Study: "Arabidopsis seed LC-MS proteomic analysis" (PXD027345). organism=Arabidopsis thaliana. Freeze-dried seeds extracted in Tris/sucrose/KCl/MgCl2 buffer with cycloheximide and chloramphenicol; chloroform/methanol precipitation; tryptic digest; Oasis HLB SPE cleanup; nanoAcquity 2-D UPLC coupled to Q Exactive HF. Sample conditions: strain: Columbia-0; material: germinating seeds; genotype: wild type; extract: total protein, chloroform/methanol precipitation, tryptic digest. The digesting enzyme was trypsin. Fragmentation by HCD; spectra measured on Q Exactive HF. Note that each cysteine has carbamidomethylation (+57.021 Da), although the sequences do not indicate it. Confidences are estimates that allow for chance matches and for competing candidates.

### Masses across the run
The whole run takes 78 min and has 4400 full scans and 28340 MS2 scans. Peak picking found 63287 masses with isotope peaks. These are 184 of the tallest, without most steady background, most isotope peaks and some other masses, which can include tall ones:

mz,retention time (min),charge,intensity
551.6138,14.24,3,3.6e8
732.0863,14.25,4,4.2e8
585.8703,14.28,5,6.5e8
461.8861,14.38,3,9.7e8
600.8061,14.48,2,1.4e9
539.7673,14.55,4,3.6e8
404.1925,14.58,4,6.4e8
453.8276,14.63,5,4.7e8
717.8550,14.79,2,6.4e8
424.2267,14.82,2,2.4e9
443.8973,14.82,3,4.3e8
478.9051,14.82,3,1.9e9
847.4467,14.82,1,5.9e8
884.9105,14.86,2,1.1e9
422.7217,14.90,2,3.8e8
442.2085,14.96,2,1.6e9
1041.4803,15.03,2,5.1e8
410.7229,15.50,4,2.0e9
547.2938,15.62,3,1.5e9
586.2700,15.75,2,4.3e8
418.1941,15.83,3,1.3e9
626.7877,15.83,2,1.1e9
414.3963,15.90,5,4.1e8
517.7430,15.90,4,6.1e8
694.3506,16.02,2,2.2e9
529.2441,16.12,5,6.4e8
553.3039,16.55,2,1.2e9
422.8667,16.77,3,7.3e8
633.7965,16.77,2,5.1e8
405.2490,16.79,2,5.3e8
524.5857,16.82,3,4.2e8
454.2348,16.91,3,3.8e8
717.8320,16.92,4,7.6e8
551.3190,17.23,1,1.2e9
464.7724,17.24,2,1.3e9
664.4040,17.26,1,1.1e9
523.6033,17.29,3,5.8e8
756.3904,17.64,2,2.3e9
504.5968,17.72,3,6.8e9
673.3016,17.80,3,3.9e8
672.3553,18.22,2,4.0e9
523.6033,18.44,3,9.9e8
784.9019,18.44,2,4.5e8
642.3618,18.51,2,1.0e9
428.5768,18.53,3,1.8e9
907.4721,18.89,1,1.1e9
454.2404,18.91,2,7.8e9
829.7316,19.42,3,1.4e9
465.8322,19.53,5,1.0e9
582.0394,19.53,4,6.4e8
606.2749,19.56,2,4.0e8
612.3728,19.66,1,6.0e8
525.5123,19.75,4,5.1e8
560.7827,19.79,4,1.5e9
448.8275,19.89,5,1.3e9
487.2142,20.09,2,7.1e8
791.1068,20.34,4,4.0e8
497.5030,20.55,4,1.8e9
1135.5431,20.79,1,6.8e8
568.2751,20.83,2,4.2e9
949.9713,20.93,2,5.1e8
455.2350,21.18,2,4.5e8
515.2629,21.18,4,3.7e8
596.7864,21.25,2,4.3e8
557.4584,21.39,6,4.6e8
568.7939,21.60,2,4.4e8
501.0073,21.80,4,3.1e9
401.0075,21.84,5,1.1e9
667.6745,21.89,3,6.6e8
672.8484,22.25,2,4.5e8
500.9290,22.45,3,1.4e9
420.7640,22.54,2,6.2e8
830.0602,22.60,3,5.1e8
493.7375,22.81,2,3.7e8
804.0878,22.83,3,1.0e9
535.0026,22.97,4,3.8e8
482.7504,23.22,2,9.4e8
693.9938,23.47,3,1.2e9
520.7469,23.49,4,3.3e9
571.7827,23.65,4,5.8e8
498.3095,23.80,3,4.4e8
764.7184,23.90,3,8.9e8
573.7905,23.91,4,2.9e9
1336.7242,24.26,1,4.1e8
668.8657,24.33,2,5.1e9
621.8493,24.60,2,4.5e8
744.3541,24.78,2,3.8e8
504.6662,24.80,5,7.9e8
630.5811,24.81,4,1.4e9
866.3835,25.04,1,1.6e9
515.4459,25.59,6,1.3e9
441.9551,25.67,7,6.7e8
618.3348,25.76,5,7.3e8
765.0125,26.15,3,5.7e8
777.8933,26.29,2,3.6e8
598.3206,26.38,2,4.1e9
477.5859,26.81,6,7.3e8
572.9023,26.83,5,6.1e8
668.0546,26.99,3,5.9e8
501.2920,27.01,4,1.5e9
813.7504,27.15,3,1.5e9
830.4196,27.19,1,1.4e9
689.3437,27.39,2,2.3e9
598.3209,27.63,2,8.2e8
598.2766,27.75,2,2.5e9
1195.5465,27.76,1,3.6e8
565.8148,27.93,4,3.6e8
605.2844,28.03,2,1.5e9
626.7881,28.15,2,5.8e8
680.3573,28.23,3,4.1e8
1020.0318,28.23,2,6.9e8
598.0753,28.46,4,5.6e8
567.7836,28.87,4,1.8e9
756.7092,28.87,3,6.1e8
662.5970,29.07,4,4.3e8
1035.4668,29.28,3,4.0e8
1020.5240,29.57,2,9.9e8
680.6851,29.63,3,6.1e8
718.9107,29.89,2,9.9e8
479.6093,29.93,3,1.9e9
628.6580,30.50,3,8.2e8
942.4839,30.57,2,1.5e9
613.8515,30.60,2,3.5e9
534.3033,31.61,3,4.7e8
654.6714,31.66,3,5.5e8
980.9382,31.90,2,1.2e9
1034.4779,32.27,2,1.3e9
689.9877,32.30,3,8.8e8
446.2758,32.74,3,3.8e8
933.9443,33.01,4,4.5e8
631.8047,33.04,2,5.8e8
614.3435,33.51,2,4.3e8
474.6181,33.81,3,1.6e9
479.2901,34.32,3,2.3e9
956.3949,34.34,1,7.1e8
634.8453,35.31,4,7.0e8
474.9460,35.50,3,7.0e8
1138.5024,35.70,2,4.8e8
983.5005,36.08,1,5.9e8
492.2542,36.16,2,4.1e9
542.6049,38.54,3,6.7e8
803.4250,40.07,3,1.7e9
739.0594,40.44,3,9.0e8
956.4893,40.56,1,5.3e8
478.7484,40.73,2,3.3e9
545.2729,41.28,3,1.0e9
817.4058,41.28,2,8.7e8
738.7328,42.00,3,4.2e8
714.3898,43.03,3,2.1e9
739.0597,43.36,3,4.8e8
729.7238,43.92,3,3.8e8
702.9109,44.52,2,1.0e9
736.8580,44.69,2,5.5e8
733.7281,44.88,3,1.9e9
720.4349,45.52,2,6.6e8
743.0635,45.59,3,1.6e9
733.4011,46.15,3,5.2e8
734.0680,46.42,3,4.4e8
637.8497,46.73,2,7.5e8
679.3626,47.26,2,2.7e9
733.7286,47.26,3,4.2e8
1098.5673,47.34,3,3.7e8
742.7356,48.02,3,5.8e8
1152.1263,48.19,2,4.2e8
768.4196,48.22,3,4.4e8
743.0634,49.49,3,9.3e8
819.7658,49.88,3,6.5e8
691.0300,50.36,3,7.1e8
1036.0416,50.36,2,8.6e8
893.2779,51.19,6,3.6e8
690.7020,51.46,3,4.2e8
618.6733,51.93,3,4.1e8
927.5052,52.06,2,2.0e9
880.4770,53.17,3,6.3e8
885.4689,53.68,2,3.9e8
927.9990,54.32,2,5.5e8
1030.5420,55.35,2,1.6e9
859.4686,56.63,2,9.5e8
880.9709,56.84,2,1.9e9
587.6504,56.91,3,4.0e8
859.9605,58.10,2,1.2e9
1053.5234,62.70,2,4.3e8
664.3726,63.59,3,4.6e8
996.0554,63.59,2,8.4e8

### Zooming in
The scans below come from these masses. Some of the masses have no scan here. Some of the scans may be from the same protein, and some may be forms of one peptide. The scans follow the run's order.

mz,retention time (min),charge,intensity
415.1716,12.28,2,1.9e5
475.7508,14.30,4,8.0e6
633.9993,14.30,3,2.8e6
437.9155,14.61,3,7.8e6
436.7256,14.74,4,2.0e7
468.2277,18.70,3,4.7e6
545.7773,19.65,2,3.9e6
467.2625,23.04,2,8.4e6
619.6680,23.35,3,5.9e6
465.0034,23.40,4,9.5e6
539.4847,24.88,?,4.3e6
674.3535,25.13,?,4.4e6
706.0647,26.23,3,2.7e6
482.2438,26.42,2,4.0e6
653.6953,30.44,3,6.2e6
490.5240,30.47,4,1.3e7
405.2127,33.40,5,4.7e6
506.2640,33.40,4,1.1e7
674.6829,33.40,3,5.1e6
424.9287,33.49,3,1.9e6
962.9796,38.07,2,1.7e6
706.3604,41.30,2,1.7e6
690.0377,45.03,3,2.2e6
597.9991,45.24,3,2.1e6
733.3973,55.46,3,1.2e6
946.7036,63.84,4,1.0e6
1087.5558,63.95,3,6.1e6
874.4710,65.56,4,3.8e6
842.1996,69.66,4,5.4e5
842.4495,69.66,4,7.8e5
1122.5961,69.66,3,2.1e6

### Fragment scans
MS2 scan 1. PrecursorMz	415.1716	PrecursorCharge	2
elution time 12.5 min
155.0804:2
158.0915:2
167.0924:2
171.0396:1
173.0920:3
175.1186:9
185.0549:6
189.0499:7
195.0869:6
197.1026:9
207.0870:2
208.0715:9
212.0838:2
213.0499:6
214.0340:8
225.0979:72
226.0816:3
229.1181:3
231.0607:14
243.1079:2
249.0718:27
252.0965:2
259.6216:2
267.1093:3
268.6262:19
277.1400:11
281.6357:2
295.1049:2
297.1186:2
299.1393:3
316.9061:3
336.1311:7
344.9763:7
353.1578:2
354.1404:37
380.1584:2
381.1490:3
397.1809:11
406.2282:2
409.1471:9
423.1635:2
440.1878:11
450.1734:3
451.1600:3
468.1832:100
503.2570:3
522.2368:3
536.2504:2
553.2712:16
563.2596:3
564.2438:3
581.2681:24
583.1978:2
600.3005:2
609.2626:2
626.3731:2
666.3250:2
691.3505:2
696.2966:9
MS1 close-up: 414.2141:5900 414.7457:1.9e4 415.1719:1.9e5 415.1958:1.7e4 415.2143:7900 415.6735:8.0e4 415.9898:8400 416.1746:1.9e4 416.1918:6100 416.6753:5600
Plausible peptides: none found

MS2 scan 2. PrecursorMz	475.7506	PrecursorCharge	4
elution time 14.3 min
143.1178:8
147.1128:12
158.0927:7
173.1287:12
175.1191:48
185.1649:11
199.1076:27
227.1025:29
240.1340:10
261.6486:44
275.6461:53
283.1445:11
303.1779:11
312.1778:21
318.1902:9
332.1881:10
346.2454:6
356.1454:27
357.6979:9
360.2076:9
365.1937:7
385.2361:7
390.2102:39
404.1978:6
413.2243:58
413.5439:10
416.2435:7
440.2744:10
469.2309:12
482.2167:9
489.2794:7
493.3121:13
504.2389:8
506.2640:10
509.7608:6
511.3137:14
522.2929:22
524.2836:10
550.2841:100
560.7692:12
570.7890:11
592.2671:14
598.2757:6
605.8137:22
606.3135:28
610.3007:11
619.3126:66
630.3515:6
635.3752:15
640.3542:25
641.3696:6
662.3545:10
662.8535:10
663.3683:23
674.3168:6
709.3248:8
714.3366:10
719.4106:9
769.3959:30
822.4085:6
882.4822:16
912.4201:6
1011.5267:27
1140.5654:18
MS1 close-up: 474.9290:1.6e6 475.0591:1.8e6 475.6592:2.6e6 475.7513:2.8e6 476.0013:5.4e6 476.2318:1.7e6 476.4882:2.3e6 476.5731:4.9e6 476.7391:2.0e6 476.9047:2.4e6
Plausible peptides: {"RAGQHIPEELEEAKHR": 0.99}
From: Oleosin 5 (At3g01570, Q9SS98)
Fragment annotation: 158.09 [y1-NH3], 175.12 [y1], 199.11 [PE-CO internal], 227.10 [PE internal], 275.65 [b5++], 312.18 [y2], 332.19 [b6++], 356.15 [PEE internal], 413.22 [b4], 440.27 [y3], 469.23 [IPEE internal], 506.26 [y8++], 509.76 [b9++], 511.31 [y4], 522.29 [a5], 550.28 [b5], 570.79 [y9++], 598.28 [PEELE internal], 610.30 [y10-H2O++], 619.31 [y10++], 635.38 [a6], 640.35 [y5], 663.37 [b6], 769.40 [y6], 882.48 [y7], 1011.53 [y8], 1140.57 [y9]

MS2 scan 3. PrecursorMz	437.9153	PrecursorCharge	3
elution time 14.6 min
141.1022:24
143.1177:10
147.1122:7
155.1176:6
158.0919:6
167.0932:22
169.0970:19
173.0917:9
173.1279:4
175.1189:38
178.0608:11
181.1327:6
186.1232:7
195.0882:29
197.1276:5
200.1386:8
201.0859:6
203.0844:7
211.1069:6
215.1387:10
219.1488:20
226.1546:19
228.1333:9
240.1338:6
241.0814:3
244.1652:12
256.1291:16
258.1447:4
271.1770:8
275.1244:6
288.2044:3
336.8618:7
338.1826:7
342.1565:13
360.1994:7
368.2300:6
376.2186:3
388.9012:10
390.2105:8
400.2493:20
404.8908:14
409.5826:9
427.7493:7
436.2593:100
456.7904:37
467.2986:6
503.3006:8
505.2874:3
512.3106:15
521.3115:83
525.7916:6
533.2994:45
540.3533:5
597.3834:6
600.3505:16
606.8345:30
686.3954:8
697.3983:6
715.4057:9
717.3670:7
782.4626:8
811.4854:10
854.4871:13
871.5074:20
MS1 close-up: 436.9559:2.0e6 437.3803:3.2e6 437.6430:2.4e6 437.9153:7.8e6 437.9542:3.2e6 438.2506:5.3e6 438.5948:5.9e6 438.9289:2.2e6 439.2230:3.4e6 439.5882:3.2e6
Plausible peptides: {"VFGHPASIATRR": 0.90}
From: Glutathione S-transferase F2 (GSTF2, P46422)
Fragment annotation: 158.09 [y1-NH3], 175.12 [y1], 219.15 [a2], 256.13 [PAS internal], 336.86 [y9+++], 342.16 [FGH internal], 404.89 [y11+++], 427.75 [y8-NH3++], 436.26 [y8++], 503.30 [y4], 533.30 [y10++], 606.83 [y11++], 686.40 [y6-NH3], 854.49 [y8-NH3], 871.51 [y8]

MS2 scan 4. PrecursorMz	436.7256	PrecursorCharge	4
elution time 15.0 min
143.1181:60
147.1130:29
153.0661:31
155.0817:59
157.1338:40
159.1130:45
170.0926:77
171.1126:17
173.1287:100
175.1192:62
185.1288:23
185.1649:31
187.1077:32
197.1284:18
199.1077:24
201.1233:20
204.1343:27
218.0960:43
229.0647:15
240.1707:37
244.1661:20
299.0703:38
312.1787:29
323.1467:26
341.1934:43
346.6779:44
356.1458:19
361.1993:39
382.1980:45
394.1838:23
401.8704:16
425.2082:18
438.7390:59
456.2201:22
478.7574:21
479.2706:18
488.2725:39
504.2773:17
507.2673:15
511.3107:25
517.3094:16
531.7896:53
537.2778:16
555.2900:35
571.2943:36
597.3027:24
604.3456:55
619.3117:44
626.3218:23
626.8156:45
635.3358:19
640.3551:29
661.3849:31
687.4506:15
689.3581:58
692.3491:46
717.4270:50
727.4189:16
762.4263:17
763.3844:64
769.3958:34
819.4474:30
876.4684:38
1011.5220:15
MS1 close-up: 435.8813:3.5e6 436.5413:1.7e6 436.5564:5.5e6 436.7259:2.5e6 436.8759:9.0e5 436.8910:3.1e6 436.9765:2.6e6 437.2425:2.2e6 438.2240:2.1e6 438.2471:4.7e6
Relative to scan 2, the neutral mass is about 156.10 Da lighter. The peaks in common include scan 2's y1, y2, y4, y5, y6, y8 and y10++. Shifted by that mass: scan 2's b5 to 394.18 (b4 here), b6 to 507.27 (b5 here).
Plausible peptides: {"AGQHIPEELEEAKHR": 0.90}
From: Oleosin 5 (At3g01570, Q9SS98)
Fragment annotation: 175.12 [y1], 312.18 [y2], 394.18 [b4], 479.27 [a5], 507.27 [b5], 511.31 [y4], 619.31 [y10++], 640.36 [y5], 769.40 [y6], 1011.52 [y8]

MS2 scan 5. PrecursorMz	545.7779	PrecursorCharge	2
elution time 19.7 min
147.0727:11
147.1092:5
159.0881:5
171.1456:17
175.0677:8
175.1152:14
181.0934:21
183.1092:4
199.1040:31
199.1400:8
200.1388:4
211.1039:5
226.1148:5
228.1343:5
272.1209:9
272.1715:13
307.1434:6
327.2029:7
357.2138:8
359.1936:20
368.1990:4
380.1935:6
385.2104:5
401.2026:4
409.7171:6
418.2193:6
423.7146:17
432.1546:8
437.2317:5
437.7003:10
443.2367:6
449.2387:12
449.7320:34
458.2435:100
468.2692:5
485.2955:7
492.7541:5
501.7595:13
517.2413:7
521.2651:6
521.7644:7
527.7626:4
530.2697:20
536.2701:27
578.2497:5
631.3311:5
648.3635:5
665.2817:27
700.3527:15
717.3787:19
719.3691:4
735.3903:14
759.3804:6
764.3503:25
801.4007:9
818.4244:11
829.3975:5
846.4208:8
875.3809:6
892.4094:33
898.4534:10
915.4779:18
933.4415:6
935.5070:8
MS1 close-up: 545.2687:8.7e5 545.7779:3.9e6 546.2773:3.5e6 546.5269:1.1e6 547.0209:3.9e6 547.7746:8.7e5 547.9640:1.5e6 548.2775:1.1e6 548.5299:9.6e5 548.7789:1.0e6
Plausible peptides: {"VVQVSCGWR": 0.99}
From: Ultraviolet-B receptor UVR8 (UVR8, Q9FN03)
Fragment annotation: 327.20 [b3], 418.22 [y3], 437.70 [y7-H2O++], 578.25 [y4], 665.28 [y5], 764.35 [y6], 875.38 [y7-NH3], 892.41 [y7]

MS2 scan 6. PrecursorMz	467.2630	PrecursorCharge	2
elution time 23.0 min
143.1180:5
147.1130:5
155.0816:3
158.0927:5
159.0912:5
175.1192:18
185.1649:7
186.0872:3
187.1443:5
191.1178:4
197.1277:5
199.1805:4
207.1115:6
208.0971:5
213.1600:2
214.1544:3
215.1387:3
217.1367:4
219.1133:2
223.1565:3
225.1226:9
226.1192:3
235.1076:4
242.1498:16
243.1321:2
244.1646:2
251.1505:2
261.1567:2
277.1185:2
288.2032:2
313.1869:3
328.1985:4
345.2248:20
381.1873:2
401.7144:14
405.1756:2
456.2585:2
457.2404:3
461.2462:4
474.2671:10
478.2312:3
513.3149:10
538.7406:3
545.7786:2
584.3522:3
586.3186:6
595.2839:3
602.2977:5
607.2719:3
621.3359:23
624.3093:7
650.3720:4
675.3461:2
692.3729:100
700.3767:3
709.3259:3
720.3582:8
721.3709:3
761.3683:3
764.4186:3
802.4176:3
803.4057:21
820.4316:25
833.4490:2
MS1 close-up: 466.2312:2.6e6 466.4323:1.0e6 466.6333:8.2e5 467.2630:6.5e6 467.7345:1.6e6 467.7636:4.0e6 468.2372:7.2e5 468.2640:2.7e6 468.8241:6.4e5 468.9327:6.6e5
Plausible peptides: {"IQAFEGIR": 0.99}
From: Ultraviolet-B receptor UVR8 (UVR8, Q9FN03)
Fragment annotation: 158.09 [y1-NH3], 175.12 [y1], 191.12 [AF-CO internal], 214.15 [a2], 219.11 [AF internal], 225.12 [b2-NH3], 242.15 [b2], 277.12 [FE internal], 288.20 [y2], 313.19 [b3], 328.20 [y3-NH3], 345.22 [y3], 401.71 [y7-H2O++], 405.18 [AFEG internal], 456.26 [y4-H2O], 457.24 [y4-NH3], 474.27 [y4], 621.34 [y5], 675.35 [y6-NH3], 692.37 [y6], 802.42 [y7-H2O], 803.41 [y7-NH3], 820.43 [y7]

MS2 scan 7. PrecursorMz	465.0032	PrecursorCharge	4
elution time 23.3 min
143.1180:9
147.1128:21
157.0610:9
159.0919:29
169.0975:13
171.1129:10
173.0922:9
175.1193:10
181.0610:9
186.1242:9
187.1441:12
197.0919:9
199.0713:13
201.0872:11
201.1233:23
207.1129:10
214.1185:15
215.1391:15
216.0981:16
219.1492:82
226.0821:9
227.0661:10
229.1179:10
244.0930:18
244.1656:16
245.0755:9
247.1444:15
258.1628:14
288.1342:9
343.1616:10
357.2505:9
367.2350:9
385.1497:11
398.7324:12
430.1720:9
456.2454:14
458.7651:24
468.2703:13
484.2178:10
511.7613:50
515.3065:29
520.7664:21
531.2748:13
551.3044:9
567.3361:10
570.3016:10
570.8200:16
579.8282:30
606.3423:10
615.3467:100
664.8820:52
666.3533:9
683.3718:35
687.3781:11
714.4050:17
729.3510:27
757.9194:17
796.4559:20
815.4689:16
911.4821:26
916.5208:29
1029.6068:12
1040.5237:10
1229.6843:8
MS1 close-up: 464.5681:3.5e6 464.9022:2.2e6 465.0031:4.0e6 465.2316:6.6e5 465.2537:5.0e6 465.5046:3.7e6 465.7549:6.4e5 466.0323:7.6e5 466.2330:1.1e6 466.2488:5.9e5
Plausible peptides: {"VNEWVAEITKRPASEK": 0.99}
From: Glutathione S-transferase F2 (GSTF2, P46422) (or a close relative)
Fragment annotation: 143.12 [VA-CO internal], 147.11 [y1], 159.09 [immonium W], 169.10 [PA internal], 171.11 [VA internal], 173.09 [y3-H2O++], 186.12 [a2], 187.14 [IT-CO internal], 197.09 [b2-NH3], 201.09 [AE internal], 214.12 [b2], 215.14 [IT internal], 216.10 [NE-CO internal], 226.08 [NE-H2O internal], 244.09 [NE internal], 343.16 [b3], 430.17 [NEW internal], 458.77 [y8++], 515.31 [y9++], 531.27 [y5], 570.82 [y10-H2O++], 579.83 [y10++], 606.34 [y11-H2O++], 615.35 [y11++], 664.88 [y12++], 687.38 [y6], 757.92 [y13++], 815.47 [y7], 916.52 [y8], 1029.61 [y9], 1229.68 [y11]

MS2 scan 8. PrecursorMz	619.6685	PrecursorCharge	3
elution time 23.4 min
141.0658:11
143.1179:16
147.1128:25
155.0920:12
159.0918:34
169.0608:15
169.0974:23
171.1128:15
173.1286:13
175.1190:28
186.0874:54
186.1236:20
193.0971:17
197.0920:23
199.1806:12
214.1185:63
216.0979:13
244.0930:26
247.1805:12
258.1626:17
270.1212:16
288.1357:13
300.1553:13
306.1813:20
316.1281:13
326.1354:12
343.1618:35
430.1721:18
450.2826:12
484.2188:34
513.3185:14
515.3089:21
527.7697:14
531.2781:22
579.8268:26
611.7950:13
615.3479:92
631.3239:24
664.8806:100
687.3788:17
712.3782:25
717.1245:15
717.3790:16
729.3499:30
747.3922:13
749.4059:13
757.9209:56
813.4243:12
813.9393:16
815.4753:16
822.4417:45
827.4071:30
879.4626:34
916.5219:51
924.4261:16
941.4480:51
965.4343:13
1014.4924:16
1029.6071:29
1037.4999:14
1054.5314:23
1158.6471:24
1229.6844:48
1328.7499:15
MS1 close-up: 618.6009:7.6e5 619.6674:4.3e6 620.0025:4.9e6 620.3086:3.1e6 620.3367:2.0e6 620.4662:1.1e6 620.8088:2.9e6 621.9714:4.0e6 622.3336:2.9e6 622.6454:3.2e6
Same neutral mass as scan 7, in a different charge state and at about the same time. The peaks in common include scan 7's y8, y9, y9++, y10++, y11, y11++, y12++ and y13++.
Plausible peptides: {"VNEWVAEITKRPASEK": 0.99}
From: Glutathione S-transferase F2 (GSTF2, P46422) (or a close relative)
Fragment annotation: 143.12 [VA-CO internal], 147.11 [y1], 159.09 [immonium W], 169.10 [PA internal], 171.11 [VA internal], 186.12 [a2], 197.09 [b2-NH3], 214.12 [b2], 216.10 [NE-CO internal], 244.09 [NE internal], 288.14 [EW-CO internal], 300.16 [VAE internal], 316.13 [EW internal], 326.14 [b3-NH3], 343.16 [b3], 430.17 [NEW internal], 515.31 [y9++], 531.28 [y5], 579.83 [y10++], 615.35 [y11++], 664.88 [y12++], 687.38 [y6], 749.41 [y13-NH3++], 757.92 [y13++], 815.48 [y7], 822.44 [y14++], 879.46 [y15++], 916.52 [y8], 1029.61 [y9], 1158.65 [y10], 1229.68 [y11], 1328.75 [y12]

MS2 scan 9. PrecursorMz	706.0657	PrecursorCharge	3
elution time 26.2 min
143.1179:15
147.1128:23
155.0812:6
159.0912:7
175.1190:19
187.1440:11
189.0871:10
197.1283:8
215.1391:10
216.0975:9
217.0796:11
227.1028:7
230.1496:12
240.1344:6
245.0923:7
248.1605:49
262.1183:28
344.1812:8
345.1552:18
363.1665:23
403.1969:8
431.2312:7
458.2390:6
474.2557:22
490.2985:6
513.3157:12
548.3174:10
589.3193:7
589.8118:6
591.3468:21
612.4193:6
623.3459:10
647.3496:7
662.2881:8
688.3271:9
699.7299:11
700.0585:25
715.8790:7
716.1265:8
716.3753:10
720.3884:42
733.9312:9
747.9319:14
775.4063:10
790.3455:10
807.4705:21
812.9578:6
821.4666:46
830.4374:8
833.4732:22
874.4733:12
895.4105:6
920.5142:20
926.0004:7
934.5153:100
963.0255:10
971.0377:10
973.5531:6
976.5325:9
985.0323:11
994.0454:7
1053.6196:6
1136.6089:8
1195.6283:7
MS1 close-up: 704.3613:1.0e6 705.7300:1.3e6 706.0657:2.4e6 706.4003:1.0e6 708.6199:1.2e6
Plausible peptides: {"RITIKPQTDRWVFPETK via the M+1 peak": 0.90}
From: Adenosylhomocysteinase 1 (SAHH1, O23255)
Fragment annotation: 147.11 [y1], 159.09 [immonium W], 187.14 [IT-CO internal], 189.09 [TD-CO internal], 197.13 [IT-H2O internal], 215.14 [IT internal], 217.08 [TD internal], 227.10 [PE internal], 230.15 [y2-H2O], 248.16 [y2], 474.26 [y4], 612.42 [b5], 699.73 [prec-H2O+++], 700.06 [prec-NH3+++], 720.39 [y6], 747.93 [b12++], 812.96 [b13-NH3++], 821.47 [b13++], 926.00 [b15-NH3++], 934.52 [b15++], 971.04 [y16-H2O++], 976.53 [b16-NH3++], 985.03 [b16++]

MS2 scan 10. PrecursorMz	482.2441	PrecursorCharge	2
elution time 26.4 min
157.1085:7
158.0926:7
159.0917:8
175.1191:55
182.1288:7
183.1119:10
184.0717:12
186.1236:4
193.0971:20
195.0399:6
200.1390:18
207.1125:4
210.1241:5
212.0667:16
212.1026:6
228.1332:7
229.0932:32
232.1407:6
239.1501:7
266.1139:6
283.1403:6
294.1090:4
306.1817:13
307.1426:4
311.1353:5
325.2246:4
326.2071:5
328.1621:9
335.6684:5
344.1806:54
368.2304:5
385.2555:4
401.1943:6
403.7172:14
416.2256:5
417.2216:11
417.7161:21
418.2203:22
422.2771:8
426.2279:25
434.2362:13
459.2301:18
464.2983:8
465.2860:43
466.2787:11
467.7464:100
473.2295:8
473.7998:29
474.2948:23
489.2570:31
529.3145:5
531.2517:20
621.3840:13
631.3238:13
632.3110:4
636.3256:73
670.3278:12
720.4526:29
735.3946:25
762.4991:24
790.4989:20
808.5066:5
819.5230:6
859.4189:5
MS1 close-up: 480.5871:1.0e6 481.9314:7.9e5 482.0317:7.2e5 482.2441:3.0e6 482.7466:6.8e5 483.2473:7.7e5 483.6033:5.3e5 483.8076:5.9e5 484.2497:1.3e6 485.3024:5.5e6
Plausible peptides: {"NNVFAWGR": 0.99}
From: Ultraviolet-B receptor UVR8 (UVR8, Q9FN03)
Fragment annotation: 157.11 [y1-H2O], 158.09 [y1-NH3], 159.09 [immonium W], 175.12 [y1], 212.07 [b2-NH3], 229.09 [b2], 232.14 [y2], 311.14 [b3-NH3], 328.16 [b3], 401.19 [y3-NH3], 418.22 [y3], 489.26 [y4], 636.33 [y5], 735.39 [y6]

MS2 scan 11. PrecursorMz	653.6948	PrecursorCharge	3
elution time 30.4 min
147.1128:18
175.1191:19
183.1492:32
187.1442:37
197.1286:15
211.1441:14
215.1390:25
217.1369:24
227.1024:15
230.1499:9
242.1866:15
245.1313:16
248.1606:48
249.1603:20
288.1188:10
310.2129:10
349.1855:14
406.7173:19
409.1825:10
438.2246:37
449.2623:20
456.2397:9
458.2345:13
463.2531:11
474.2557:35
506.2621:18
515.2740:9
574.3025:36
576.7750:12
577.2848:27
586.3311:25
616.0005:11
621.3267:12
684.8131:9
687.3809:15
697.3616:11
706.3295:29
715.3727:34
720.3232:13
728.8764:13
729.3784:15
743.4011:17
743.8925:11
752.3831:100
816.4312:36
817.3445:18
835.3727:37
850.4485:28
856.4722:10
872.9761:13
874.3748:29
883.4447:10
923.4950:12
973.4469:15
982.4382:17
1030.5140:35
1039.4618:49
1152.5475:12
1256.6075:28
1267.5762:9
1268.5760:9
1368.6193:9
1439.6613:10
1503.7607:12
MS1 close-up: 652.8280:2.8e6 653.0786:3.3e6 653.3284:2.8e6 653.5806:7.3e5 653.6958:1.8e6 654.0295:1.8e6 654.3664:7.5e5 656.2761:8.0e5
Plausible peptides: {"ITIKPQTDRWVFPETK": 0.99}
From: Adenosylhomocysteinase 1 (SAHH1, O23255)
Fragment annotation: 147.11 [y1], 187.14 [a2], 197.13 [b2-H2O], 215.14 [b2], 230.15 [y2-H2O], 248.16 [y2], 310.21 [b3-H2O], 474.26 [y4], 616.00 [y15+++], 621.33 [y5], 752.38 [y12++], 816.43 [y13++], 872.98 [y14++], 923.50 [y15++], 1503.76 [y12]

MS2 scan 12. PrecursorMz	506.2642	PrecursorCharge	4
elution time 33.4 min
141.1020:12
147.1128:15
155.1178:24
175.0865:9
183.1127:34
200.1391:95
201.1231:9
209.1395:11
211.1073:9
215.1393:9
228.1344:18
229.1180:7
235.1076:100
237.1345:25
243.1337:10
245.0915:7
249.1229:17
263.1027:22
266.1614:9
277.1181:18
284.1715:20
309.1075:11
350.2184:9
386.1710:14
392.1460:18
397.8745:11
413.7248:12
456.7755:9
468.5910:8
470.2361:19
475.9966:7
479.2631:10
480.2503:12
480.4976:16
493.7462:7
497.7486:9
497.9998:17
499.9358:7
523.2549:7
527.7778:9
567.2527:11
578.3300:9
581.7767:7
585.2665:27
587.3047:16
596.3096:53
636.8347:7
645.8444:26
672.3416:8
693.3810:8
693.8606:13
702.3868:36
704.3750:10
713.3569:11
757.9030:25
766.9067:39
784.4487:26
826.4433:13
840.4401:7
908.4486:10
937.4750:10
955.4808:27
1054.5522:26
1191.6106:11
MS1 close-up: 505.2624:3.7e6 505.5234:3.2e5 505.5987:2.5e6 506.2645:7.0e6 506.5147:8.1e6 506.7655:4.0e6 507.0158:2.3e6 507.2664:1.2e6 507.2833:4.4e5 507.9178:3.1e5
Plausible peptides: {"NLDFELVHVELKDGEHK": 0.99}
From: Glutathione S-transferase F2 (GSTF2, P46422) (or a close relative)
Fragment annotation: 147.11 [y1], 200.14 [a2], 201.12 [LD-CO internal], 209.14 [VH-CO internal], 211.11 [b2-NH3], 215.14 [EL-CO internal], 228.13 [b2], 229.12 [LD internal], 235.11 [DF-CO internal], 237.13 [VH internal], 243.13 [EL internal], 249.12 [FE-CO internal], 263.10 [DF internal], 266.16 [y2-H2O], 277.12 [FE internal], 284.17 [y2], 350.22 [LVH internal], 392.15 [DFE internal], 397.87 [y10+++], 413.72 [y7++], 468.59 [y12+++], 470.24 [y4], 479.26 [ELVH internal], 527.78 [y9++], 567.25 [y5-H2O], 585.27 [y5], 587.30 [y10-H2O++], 596.31 [y10++], 636.83 [y11-H2O++], 645.84 [y11++], 693.38 [y12-H2O++], 702.39 [y12++], 713.36 [y6], 757.90 [y13-H2O++], 766.91 [y13++], 826.44 [y7], 840.44 [y14++], 937.48 [y8-H2O], 955.48 [y8], 1054.55 [y9], 1191.61 [y10]

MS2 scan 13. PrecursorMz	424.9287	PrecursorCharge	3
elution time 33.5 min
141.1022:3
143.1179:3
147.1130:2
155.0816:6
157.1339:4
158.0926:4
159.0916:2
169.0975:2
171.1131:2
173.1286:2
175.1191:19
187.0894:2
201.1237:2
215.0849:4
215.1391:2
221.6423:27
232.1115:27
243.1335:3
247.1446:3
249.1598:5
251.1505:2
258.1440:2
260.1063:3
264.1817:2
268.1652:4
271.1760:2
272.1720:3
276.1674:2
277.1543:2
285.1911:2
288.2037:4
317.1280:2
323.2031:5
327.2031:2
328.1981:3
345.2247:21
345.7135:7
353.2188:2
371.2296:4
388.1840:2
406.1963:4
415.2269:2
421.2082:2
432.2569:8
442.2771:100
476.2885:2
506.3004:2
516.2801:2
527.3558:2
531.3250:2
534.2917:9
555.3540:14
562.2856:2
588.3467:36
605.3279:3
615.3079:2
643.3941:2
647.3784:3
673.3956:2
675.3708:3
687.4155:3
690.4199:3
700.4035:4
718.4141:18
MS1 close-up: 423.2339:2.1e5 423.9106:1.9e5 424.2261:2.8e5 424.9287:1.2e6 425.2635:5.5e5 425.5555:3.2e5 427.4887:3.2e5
Plausible peptides: {"ALKELYLPGLR": 0.99}
From: Adenylyl cyclase-associated protein (AT9943_LOCUS17501, A0A7G2F4Q9)
Fragment annotation: 143.12 [GL-CO internal], 155.08 [PG internal], 157.13 [a2], 158.09 [y1-NH3], 171.11 [GL internal], 175.12 [y1], 215.14 [EL-CO internal], 221.64 [y4++], 243.13 [EL internal], 249.16 [LY-CO internal], 258.14 [KE internal], 268.17 [LPG internal], 271.18 [y2-NH3], 277.15 [LY internal], 288.20 [y2], 328.20 [y3-NH3], 345.22 [y3], 353.22 [LKE-H2O internal], 371.23 [LKE internal], 388.18 [ELY-H2O internal], 406.20 [ELY internal], 442.28 [y4], 527.36 [a5], 534.29 [KELY internal], 555.35 [b5], 690.42 [a6], 700.40 [b6-H2O], 718.41 [b6]

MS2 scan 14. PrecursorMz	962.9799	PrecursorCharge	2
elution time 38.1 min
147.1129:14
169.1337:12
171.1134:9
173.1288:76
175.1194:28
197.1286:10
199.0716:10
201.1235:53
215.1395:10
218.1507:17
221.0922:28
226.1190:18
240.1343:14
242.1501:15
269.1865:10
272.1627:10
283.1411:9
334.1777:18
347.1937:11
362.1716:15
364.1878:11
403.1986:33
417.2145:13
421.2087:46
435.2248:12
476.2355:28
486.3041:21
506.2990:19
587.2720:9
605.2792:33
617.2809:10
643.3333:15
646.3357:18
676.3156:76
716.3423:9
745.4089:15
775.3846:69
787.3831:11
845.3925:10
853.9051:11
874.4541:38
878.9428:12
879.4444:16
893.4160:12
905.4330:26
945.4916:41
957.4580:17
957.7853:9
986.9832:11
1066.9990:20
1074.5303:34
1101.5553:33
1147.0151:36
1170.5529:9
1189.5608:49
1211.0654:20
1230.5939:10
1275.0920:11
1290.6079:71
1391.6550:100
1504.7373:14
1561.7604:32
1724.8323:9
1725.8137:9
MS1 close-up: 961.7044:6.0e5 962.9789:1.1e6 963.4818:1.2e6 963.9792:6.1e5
Plausible peptides: {"SIYGLTTDEAVVAEEEAK": 0.99}
From: Glutathione S-transferase F2 (GSTF2, P46422)
Fragment annotation: 147.11 [y1], 171.11 [GL internal], 173.13 [a2], 197.13 [LT-H2O internal], 201.12 [b2], 215.14 [LT internal], 218.15 [y2], 221.09 [YG internal], 272.16 [GLT internal], 334.18 [IYG internal], 347.19 [y3], 364.19 [b3], 403.20 [b4-H2O], 421.21 [b4], 435.22 [YGLT internal], 476.24 [y4], 587.27 [y5-H2O], 605.28 [y5], 676.32 [y6], 775.38 [y7], 853.91 [y16-H2O++], 874.45 [y8], 945.49 [y9], 1074.53 [y10], 1189.56 [y11], 1290.61 [y12], 1391.66 [y13], 1504.74 [y14], 1561.76 [y15], 1724.83 [y16]

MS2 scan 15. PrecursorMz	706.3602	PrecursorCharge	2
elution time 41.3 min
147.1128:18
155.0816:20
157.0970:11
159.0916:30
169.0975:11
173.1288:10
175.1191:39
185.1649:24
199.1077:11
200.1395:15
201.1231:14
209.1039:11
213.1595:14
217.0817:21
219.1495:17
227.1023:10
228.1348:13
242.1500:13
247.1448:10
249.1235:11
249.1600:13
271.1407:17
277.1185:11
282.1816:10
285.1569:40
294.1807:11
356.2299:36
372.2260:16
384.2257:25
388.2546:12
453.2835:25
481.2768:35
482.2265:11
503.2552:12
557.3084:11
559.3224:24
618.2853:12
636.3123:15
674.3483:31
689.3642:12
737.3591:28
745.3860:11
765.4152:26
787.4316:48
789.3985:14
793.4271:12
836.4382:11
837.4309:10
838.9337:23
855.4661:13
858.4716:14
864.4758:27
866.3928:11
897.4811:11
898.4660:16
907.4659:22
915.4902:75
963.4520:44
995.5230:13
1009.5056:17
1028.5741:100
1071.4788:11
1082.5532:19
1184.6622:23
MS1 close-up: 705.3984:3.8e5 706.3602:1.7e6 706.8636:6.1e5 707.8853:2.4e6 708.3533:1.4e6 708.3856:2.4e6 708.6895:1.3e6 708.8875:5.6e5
Plausible peptides: {"TDLSMVYDVGLAK": 0.90}
From: Adenylyl cyclase-associated protein (AT9943_LOCUS17501, A0A7G2F4Q9)
Fragment annotation: 147.11 [y1], 200.14 [y2-H2O], 201.12 [y2-NH3], 217.08 [b2], 388.25 [y4], 765.42 [y7], 864.48 [y8], 995.52 [y9], 1082.55 [y10]

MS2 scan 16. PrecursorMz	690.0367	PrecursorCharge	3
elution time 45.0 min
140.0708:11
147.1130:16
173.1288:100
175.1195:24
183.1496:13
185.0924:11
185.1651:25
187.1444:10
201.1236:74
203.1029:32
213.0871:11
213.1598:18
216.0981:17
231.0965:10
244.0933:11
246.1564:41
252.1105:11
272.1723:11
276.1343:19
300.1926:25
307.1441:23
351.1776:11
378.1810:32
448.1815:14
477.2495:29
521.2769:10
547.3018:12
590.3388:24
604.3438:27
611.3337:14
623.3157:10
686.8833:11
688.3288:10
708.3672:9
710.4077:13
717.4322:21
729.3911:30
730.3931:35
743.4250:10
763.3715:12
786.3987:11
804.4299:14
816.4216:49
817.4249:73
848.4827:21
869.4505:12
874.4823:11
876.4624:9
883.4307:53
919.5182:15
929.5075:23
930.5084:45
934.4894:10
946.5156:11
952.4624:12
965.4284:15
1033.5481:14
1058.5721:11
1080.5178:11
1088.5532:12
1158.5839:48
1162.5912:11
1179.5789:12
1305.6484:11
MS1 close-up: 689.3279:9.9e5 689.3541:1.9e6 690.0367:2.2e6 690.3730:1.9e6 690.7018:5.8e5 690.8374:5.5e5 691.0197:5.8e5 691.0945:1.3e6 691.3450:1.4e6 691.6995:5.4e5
Plausible peptides: {"SLVLVNHFPDAADVIVACK": 0.99}
From: hypothetical protein (At1g49740, A0A178WA70)
Fragment annotation: 147.11 [y1], 173.13 [a2], 201.12 [b2], 300.19 [b3], 307.14 [y2], 351.18 [VNH internal], 378.18 [y3], 477.25 [y4], 590.34 [y5], 804.43 [y7], 934.49 [y17++], 1158.58 [y11], 1305.65 [y12]

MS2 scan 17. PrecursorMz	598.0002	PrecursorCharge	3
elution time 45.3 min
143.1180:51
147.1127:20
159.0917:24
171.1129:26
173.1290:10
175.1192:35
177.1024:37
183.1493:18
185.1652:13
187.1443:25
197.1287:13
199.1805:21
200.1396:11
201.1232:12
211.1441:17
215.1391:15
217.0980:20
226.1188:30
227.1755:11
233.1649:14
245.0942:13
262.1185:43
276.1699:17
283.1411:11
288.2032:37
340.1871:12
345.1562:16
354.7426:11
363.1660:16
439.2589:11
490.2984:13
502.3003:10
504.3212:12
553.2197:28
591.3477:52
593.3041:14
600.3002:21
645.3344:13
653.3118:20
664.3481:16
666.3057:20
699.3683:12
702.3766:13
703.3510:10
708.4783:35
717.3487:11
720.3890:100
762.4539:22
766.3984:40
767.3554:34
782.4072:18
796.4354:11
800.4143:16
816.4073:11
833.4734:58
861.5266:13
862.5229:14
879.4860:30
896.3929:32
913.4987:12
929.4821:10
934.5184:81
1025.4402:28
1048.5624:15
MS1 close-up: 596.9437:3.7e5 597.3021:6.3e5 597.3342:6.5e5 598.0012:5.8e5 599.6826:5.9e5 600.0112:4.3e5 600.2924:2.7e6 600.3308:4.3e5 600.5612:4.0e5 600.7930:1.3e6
Plausible peptides: {"NKEEVVTIIIEDYVK": 0.99}
From: hypothetical protein (At1g49740, A0A178WA70)
Fragment annotation: 147.11 [y1], 226.12 [b2-NH3], 600.30 [b5], 653.31 [y5], 699.37 [b6], 766.40 [y6], 782.41 [b7-H2O], 800.41 [b7], 879.49 [y7], 913.50 [b8]

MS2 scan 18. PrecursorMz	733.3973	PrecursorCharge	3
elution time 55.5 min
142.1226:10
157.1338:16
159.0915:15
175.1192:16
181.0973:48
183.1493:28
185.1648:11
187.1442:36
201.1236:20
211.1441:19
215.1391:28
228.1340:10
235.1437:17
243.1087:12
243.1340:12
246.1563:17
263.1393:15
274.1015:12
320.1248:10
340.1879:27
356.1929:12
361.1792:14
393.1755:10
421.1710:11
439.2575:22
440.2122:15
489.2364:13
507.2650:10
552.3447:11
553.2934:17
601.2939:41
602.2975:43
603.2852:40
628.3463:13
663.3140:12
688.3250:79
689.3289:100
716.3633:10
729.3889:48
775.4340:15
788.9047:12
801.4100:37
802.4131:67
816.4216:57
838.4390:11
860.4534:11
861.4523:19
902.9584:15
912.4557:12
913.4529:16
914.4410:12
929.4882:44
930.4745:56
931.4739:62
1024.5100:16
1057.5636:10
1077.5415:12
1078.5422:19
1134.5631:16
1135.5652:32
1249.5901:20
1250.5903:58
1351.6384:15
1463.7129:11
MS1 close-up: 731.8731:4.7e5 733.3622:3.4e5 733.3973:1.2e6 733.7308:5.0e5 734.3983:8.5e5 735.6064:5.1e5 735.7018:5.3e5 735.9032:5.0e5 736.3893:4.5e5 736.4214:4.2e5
Plausible peptides: unassigned

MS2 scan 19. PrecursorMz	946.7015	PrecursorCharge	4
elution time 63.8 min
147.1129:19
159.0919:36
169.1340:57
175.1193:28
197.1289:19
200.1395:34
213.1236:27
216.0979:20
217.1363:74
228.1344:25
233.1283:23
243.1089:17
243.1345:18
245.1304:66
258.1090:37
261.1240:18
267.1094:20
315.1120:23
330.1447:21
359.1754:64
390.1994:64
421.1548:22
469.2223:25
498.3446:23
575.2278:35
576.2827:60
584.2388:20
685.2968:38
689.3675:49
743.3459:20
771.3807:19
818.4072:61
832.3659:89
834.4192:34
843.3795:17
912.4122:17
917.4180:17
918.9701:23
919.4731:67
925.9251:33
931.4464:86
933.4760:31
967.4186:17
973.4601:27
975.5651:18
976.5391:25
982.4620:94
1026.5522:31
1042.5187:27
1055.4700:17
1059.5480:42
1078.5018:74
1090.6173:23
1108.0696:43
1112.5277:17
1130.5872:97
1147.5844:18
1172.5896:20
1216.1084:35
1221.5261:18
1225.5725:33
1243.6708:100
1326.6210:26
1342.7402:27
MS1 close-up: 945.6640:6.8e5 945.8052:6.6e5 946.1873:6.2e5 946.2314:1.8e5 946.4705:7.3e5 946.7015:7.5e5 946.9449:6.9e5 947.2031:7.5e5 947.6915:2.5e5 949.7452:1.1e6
Plausible peptides: {"LMNLGCATGHPSFVMSCSFTN(deam)QVIAQLELWNEK": 0.45, "LMNLGCATGHPSFVMSCSFTNQVIAQLELWNEK via the M+1 peak": 0.30, "LMNLGCATGHPSFVMSCSFTNQ(deam)VIAQLELWNEK": 0.15}
From: Adenosylhomocysteinase 1 (SAHH1, O23255) (or a close relative)
Fragment annotation for the first candidate: 147.11 [y1], 159.09 [immonium W], 217.14 [a2], 245.13 [b2], 359.18 [b3], 390.20 [y3], 469.22 [HPSF internal], 576.28 [y4], 689.37 [y5], 818.41 [y6], 843.38 [b8-H2O], 967.42 [b18-NH3++], 1042.52 [y8-NH3], 1055.47 [b10], 1059.55 [y8], 1130.59 [y9], 1221.53 [b22++], 1243.67 [y10], 1342.74 [y11]

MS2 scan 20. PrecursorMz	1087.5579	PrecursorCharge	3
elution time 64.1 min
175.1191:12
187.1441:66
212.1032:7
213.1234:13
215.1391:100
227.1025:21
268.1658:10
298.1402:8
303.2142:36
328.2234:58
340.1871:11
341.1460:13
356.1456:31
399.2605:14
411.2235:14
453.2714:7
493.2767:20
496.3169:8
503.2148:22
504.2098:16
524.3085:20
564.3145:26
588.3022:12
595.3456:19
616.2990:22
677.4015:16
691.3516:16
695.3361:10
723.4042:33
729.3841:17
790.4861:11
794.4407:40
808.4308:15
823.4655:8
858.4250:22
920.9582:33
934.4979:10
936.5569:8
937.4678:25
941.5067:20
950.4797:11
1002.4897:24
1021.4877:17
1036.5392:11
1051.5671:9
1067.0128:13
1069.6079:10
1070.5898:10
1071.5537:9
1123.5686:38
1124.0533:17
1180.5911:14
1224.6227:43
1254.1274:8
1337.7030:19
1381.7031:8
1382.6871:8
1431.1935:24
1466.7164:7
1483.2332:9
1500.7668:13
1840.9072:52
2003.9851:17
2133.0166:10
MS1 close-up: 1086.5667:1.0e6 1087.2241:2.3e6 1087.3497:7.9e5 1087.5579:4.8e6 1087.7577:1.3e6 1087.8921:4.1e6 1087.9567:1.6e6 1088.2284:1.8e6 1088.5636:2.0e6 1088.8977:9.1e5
Plausible peptides: no reliable match

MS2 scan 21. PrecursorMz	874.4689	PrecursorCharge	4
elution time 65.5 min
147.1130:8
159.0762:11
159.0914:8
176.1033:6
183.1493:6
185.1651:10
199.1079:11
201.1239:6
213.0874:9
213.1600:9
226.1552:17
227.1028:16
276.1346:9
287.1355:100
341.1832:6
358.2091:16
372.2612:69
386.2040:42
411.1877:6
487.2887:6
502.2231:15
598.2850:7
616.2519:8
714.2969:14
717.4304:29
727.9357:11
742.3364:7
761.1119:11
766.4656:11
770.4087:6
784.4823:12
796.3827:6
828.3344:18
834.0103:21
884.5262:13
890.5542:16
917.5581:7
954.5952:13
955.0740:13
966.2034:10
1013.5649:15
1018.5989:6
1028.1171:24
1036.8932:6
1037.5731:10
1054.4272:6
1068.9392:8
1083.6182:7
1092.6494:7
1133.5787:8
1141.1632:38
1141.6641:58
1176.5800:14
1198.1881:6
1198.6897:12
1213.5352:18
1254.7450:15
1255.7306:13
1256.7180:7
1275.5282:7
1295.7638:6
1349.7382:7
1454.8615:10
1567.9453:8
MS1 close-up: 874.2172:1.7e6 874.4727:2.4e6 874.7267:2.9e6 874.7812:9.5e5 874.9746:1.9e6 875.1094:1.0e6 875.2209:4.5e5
Plausible peptides: {"TGQVPDPTSTDNPEFQIVLSIIKEGLQVDPKK via the M+1 peak": 0.99}
From: Adenosylhomocysteinase 1 (SAHH1, O23255)
Fragment annotation: 147.11 [y1], 159.08 [b2], 185.17 [IV-CO internal], 199.11 [PT internal], 201.12 [LS internal], 213.09 [PD internal], 213.16 [IV internal], 226.16 [PK internal], 227.10 [PE internal], 276.13 [FQ internal], 287.14 [b3], 341.18 [DPK internal], 358.21 [a4], 372.26 [y3], 386.20 [b4], 411.19 [PDPT internal], 487.29 [y4], 598.29 [b6], 727.94 [y13++], 761.11 [y20+++], 784.48 [y14++], 796.38 [b8], 834.01 [y15++], 884.53 [y8], 890.55 [y16++], 966.20 [y26+++], 1013.56 [y9], 1028.12 [y18++], 1036.89 [y28+++], 1141.16 [y20++], 1141.66 [y10], 1198.19 [y21++], 1198.69 [y21++ iso1], 1213.54 [b12], 1254.75 [y11], 1349.74 [y24++], 1454.86 [y13], 1567.95 [y14]

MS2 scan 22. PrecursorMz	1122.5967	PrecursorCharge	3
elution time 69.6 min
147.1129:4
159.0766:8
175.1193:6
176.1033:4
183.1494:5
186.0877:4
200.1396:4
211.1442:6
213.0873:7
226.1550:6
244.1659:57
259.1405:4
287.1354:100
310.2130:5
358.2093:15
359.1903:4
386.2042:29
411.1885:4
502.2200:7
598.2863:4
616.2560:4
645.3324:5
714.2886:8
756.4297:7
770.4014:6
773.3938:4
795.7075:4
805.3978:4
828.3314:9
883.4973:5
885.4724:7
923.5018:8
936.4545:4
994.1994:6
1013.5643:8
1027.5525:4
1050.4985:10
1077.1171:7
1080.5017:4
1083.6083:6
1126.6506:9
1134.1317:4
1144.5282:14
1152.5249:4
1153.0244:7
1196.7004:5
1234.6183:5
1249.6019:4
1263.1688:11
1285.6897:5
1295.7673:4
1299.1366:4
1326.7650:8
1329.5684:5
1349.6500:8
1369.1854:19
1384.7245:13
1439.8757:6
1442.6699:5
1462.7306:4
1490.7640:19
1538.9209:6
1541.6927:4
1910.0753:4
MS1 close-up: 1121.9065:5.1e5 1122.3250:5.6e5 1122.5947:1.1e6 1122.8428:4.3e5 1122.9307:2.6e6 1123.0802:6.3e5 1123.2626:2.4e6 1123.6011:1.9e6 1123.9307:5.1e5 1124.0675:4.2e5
Plausible peptides: {"TGQVPDPTSTDNPEFQIVLSIIKEGLQVDPK": 0.99}
From: Adenosylhomocysteinase 1 (SAHH1, O23255)
Fragment annotation: 147.11 [y1], 159.08 [b2], 186.09 [GQ internal], 213.09 [PD internal], 226.16 [y2-H2O], 244.17 [y2], 259.14 [a3], 287.14 [b3], 358.21 [a4], 359.19 [y3], 386.20 [b4], 411.19 [PDPT internal], 598.29 [b6], 616.26 [PTSTDN internal], 756.43 [y7], 885.47 [y8], 1013.56 [y9], 1077.12 [y19++], 1126.65 [y10], 1134.13 [y20++], 1285.69 [y23++], 1326.77 [y12], 1538.92 [y14]

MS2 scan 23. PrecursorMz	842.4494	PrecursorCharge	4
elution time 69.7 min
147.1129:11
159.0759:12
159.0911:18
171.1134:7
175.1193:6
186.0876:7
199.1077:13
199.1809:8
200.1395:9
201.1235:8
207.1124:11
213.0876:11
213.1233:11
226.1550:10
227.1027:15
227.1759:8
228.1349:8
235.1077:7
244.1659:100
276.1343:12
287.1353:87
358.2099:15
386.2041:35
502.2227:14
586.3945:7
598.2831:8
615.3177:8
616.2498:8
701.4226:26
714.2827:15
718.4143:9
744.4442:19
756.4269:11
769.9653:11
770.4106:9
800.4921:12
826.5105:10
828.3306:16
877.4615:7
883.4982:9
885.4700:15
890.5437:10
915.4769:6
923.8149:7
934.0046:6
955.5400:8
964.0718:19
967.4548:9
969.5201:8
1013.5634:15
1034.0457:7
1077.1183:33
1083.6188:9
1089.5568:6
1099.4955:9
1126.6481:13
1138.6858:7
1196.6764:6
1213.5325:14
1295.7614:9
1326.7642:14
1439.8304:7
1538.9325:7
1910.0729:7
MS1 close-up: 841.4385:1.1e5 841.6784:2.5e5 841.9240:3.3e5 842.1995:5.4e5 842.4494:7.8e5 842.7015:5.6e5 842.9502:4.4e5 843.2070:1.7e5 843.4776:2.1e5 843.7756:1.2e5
Plausible peptides: {"TGQVPDPTSTDNPEFQIVLSIIKEGLQVDPK via the M+1 peak": 0.98}
From: Adenosylhomocysteinase 1 (SAHH1, O23255)
Fragment annotation: 147.11 [y1], 159.08 [b2], 171.11 [GL internal], 186.09 [GQ internal], 199.11 [PT internal], 199.18 [II-CO internal], 200.14 [QV-CO internal], 201.12 [LS internal], 213.09 [PD internal], 226.16 [y2-H2O], 227.10 [PE internal], 227.18 [II internal], 228.13 [QV internal], 244.17 [y2], 276.13 [FQ internal], 287.14 [b3], 358.21 [a4], 386.20 [b4], 598.28 [b6], 615.32 [PEFQI internal], 718.41 [y19+++], 756.43 [y7], 769.97 [y14++], 826.51 [y15++], 885.47 [y8], 890.54 [y16++], 964.07 [y17++], 1013.56 [y9], 1077.12 [y19++], 1099.50 [b11], 1126.65 [y10], 1213.53 [b12], 1326.76 [y12], 1538.93 [y14]

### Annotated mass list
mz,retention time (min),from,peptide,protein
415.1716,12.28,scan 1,unknown,-
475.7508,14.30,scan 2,RAGQHIPEELEEAKHR,At3g01570
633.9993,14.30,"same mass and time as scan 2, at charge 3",RAGQHIPEELEEAKHR,At3g01570
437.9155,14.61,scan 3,VFGHPASIATRR,GSTF2
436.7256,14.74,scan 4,AGQHIPEELEEAKHR,At3g01570
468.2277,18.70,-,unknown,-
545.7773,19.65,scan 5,VVQVSCGWR,UVR8
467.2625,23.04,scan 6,IQAFEGIR,UVR8
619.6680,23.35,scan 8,VNEWVAEITKRPASEK,GSTF2 (or a close relative)
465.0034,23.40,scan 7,VNEWVAEITKRPASEK,GSTF2 (or a close relative)
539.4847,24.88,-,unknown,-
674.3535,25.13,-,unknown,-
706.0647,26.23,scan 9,RITIKPQTDRWVFPETK via the M+1 peak,SAHH1
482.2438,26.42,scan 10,NNVFAWGR,UVR8
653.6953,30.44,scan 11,ITIKPQTDRWVFPETK,SAHH1
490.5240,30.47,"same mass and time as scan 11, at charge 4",ITIKPQTDRWVFPETK,SAHH1
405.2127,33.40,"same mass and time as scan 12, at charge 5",NLDFELVHVELKDGEHK,GSTF2 (or a close relative)
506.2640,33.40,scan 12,NLDFELVHVELKDGEHK,GSTF2 (or a close relative)
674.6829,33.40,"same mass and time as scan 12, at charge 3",NLDFELVHVELKDGEHK,GSTF2 (or a close relative)
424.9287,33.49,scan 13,ALKELYLPGLR,Adenylyl cyclase-associated protein (A0A7G2F4Q9)
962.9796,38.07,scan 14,SIYGLTTDEAVVAEEEAK,GSTF2
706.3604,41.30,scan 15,TDLSMVYDVGLAK,Adenylyl cyclase-associated protein (A0A7G2F4Q9)
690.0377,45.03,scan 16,SLVLVNHFPDAADVIVACK,hypothetical protein (A0A178WA70)
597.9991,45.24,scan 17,NKEEVVTIIIEDYVK,hypothetical protein (A0A178WA70)
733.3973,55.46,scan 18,unknown,-
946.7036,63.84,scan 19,LMNLGCATGHPSFVMSCSFTN(deam)QVIAQLELWNEK (uncertain),SAHH1 (or a close relative)
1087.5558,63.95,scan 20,unknown,-
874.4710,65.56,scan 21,TGQVPDPTSTDNPEFQIVLSIIKEGLQVDPKK via the M+1 peak,SAHH1
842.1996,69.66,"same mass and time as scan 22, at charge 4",TGQVPDPTSTDNPEFQIVLSIIKEGLQVDPK,SAHH1
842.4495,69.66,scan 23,TGQVPDPTSTDNPEFQIVLSIIKEGLQVDPK via the M+1 peak,SAHH1
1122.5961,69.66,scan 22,TGQVPDPTSTDNPEFQIVLSIIKEGLQVDPK,SAHH1

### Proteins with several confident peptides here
- Scans 2 and 4: 2 peptides of Oleosin 5 (At3g01570, Q9SS98). These scans cover residues 116-131 of its 183 residues.
- Scans 3, 7, 8, 12 and 14: 4 peptides of Glutathione S-transferase F2 (GSTF2, P46422). These scans cover residues 6-17, 26-42, 126-143 and 195-210 of its 212 residues. 2 of the peptides could also come from a close relative.
- Scans 5, 6 and 10: 3 peptides of Ultraviolet-B receptor UVR8 (UVR8, Q9FN03). These scans cover residues 166-173, 330-338 and 347-354 of its 440 residues.
- Scans 9, 11, 19, 21, 22 and 23: 5 peptides of Adenosylhomocysteinase 1 (SAHH1, O23255). These scans cover residues 160-191, 368-384 and 395-427 of its 485 residues. 1 of the peptides could also come from a close relative.
- Scans 13 and 15: 2 peptides of Adenylyl cyclase-associated protein (AT9943_LOCUS17501, A0A7G2F4Q9). These scans cover residues 625-635 and 1276-1288 of its 1447 residues.
- Scans 16 and 17: 2 peptides of hypothetical protein (At1g49740, A0A178WA70). These scans cover residues 165-179 and 275-293 of its 359 residues.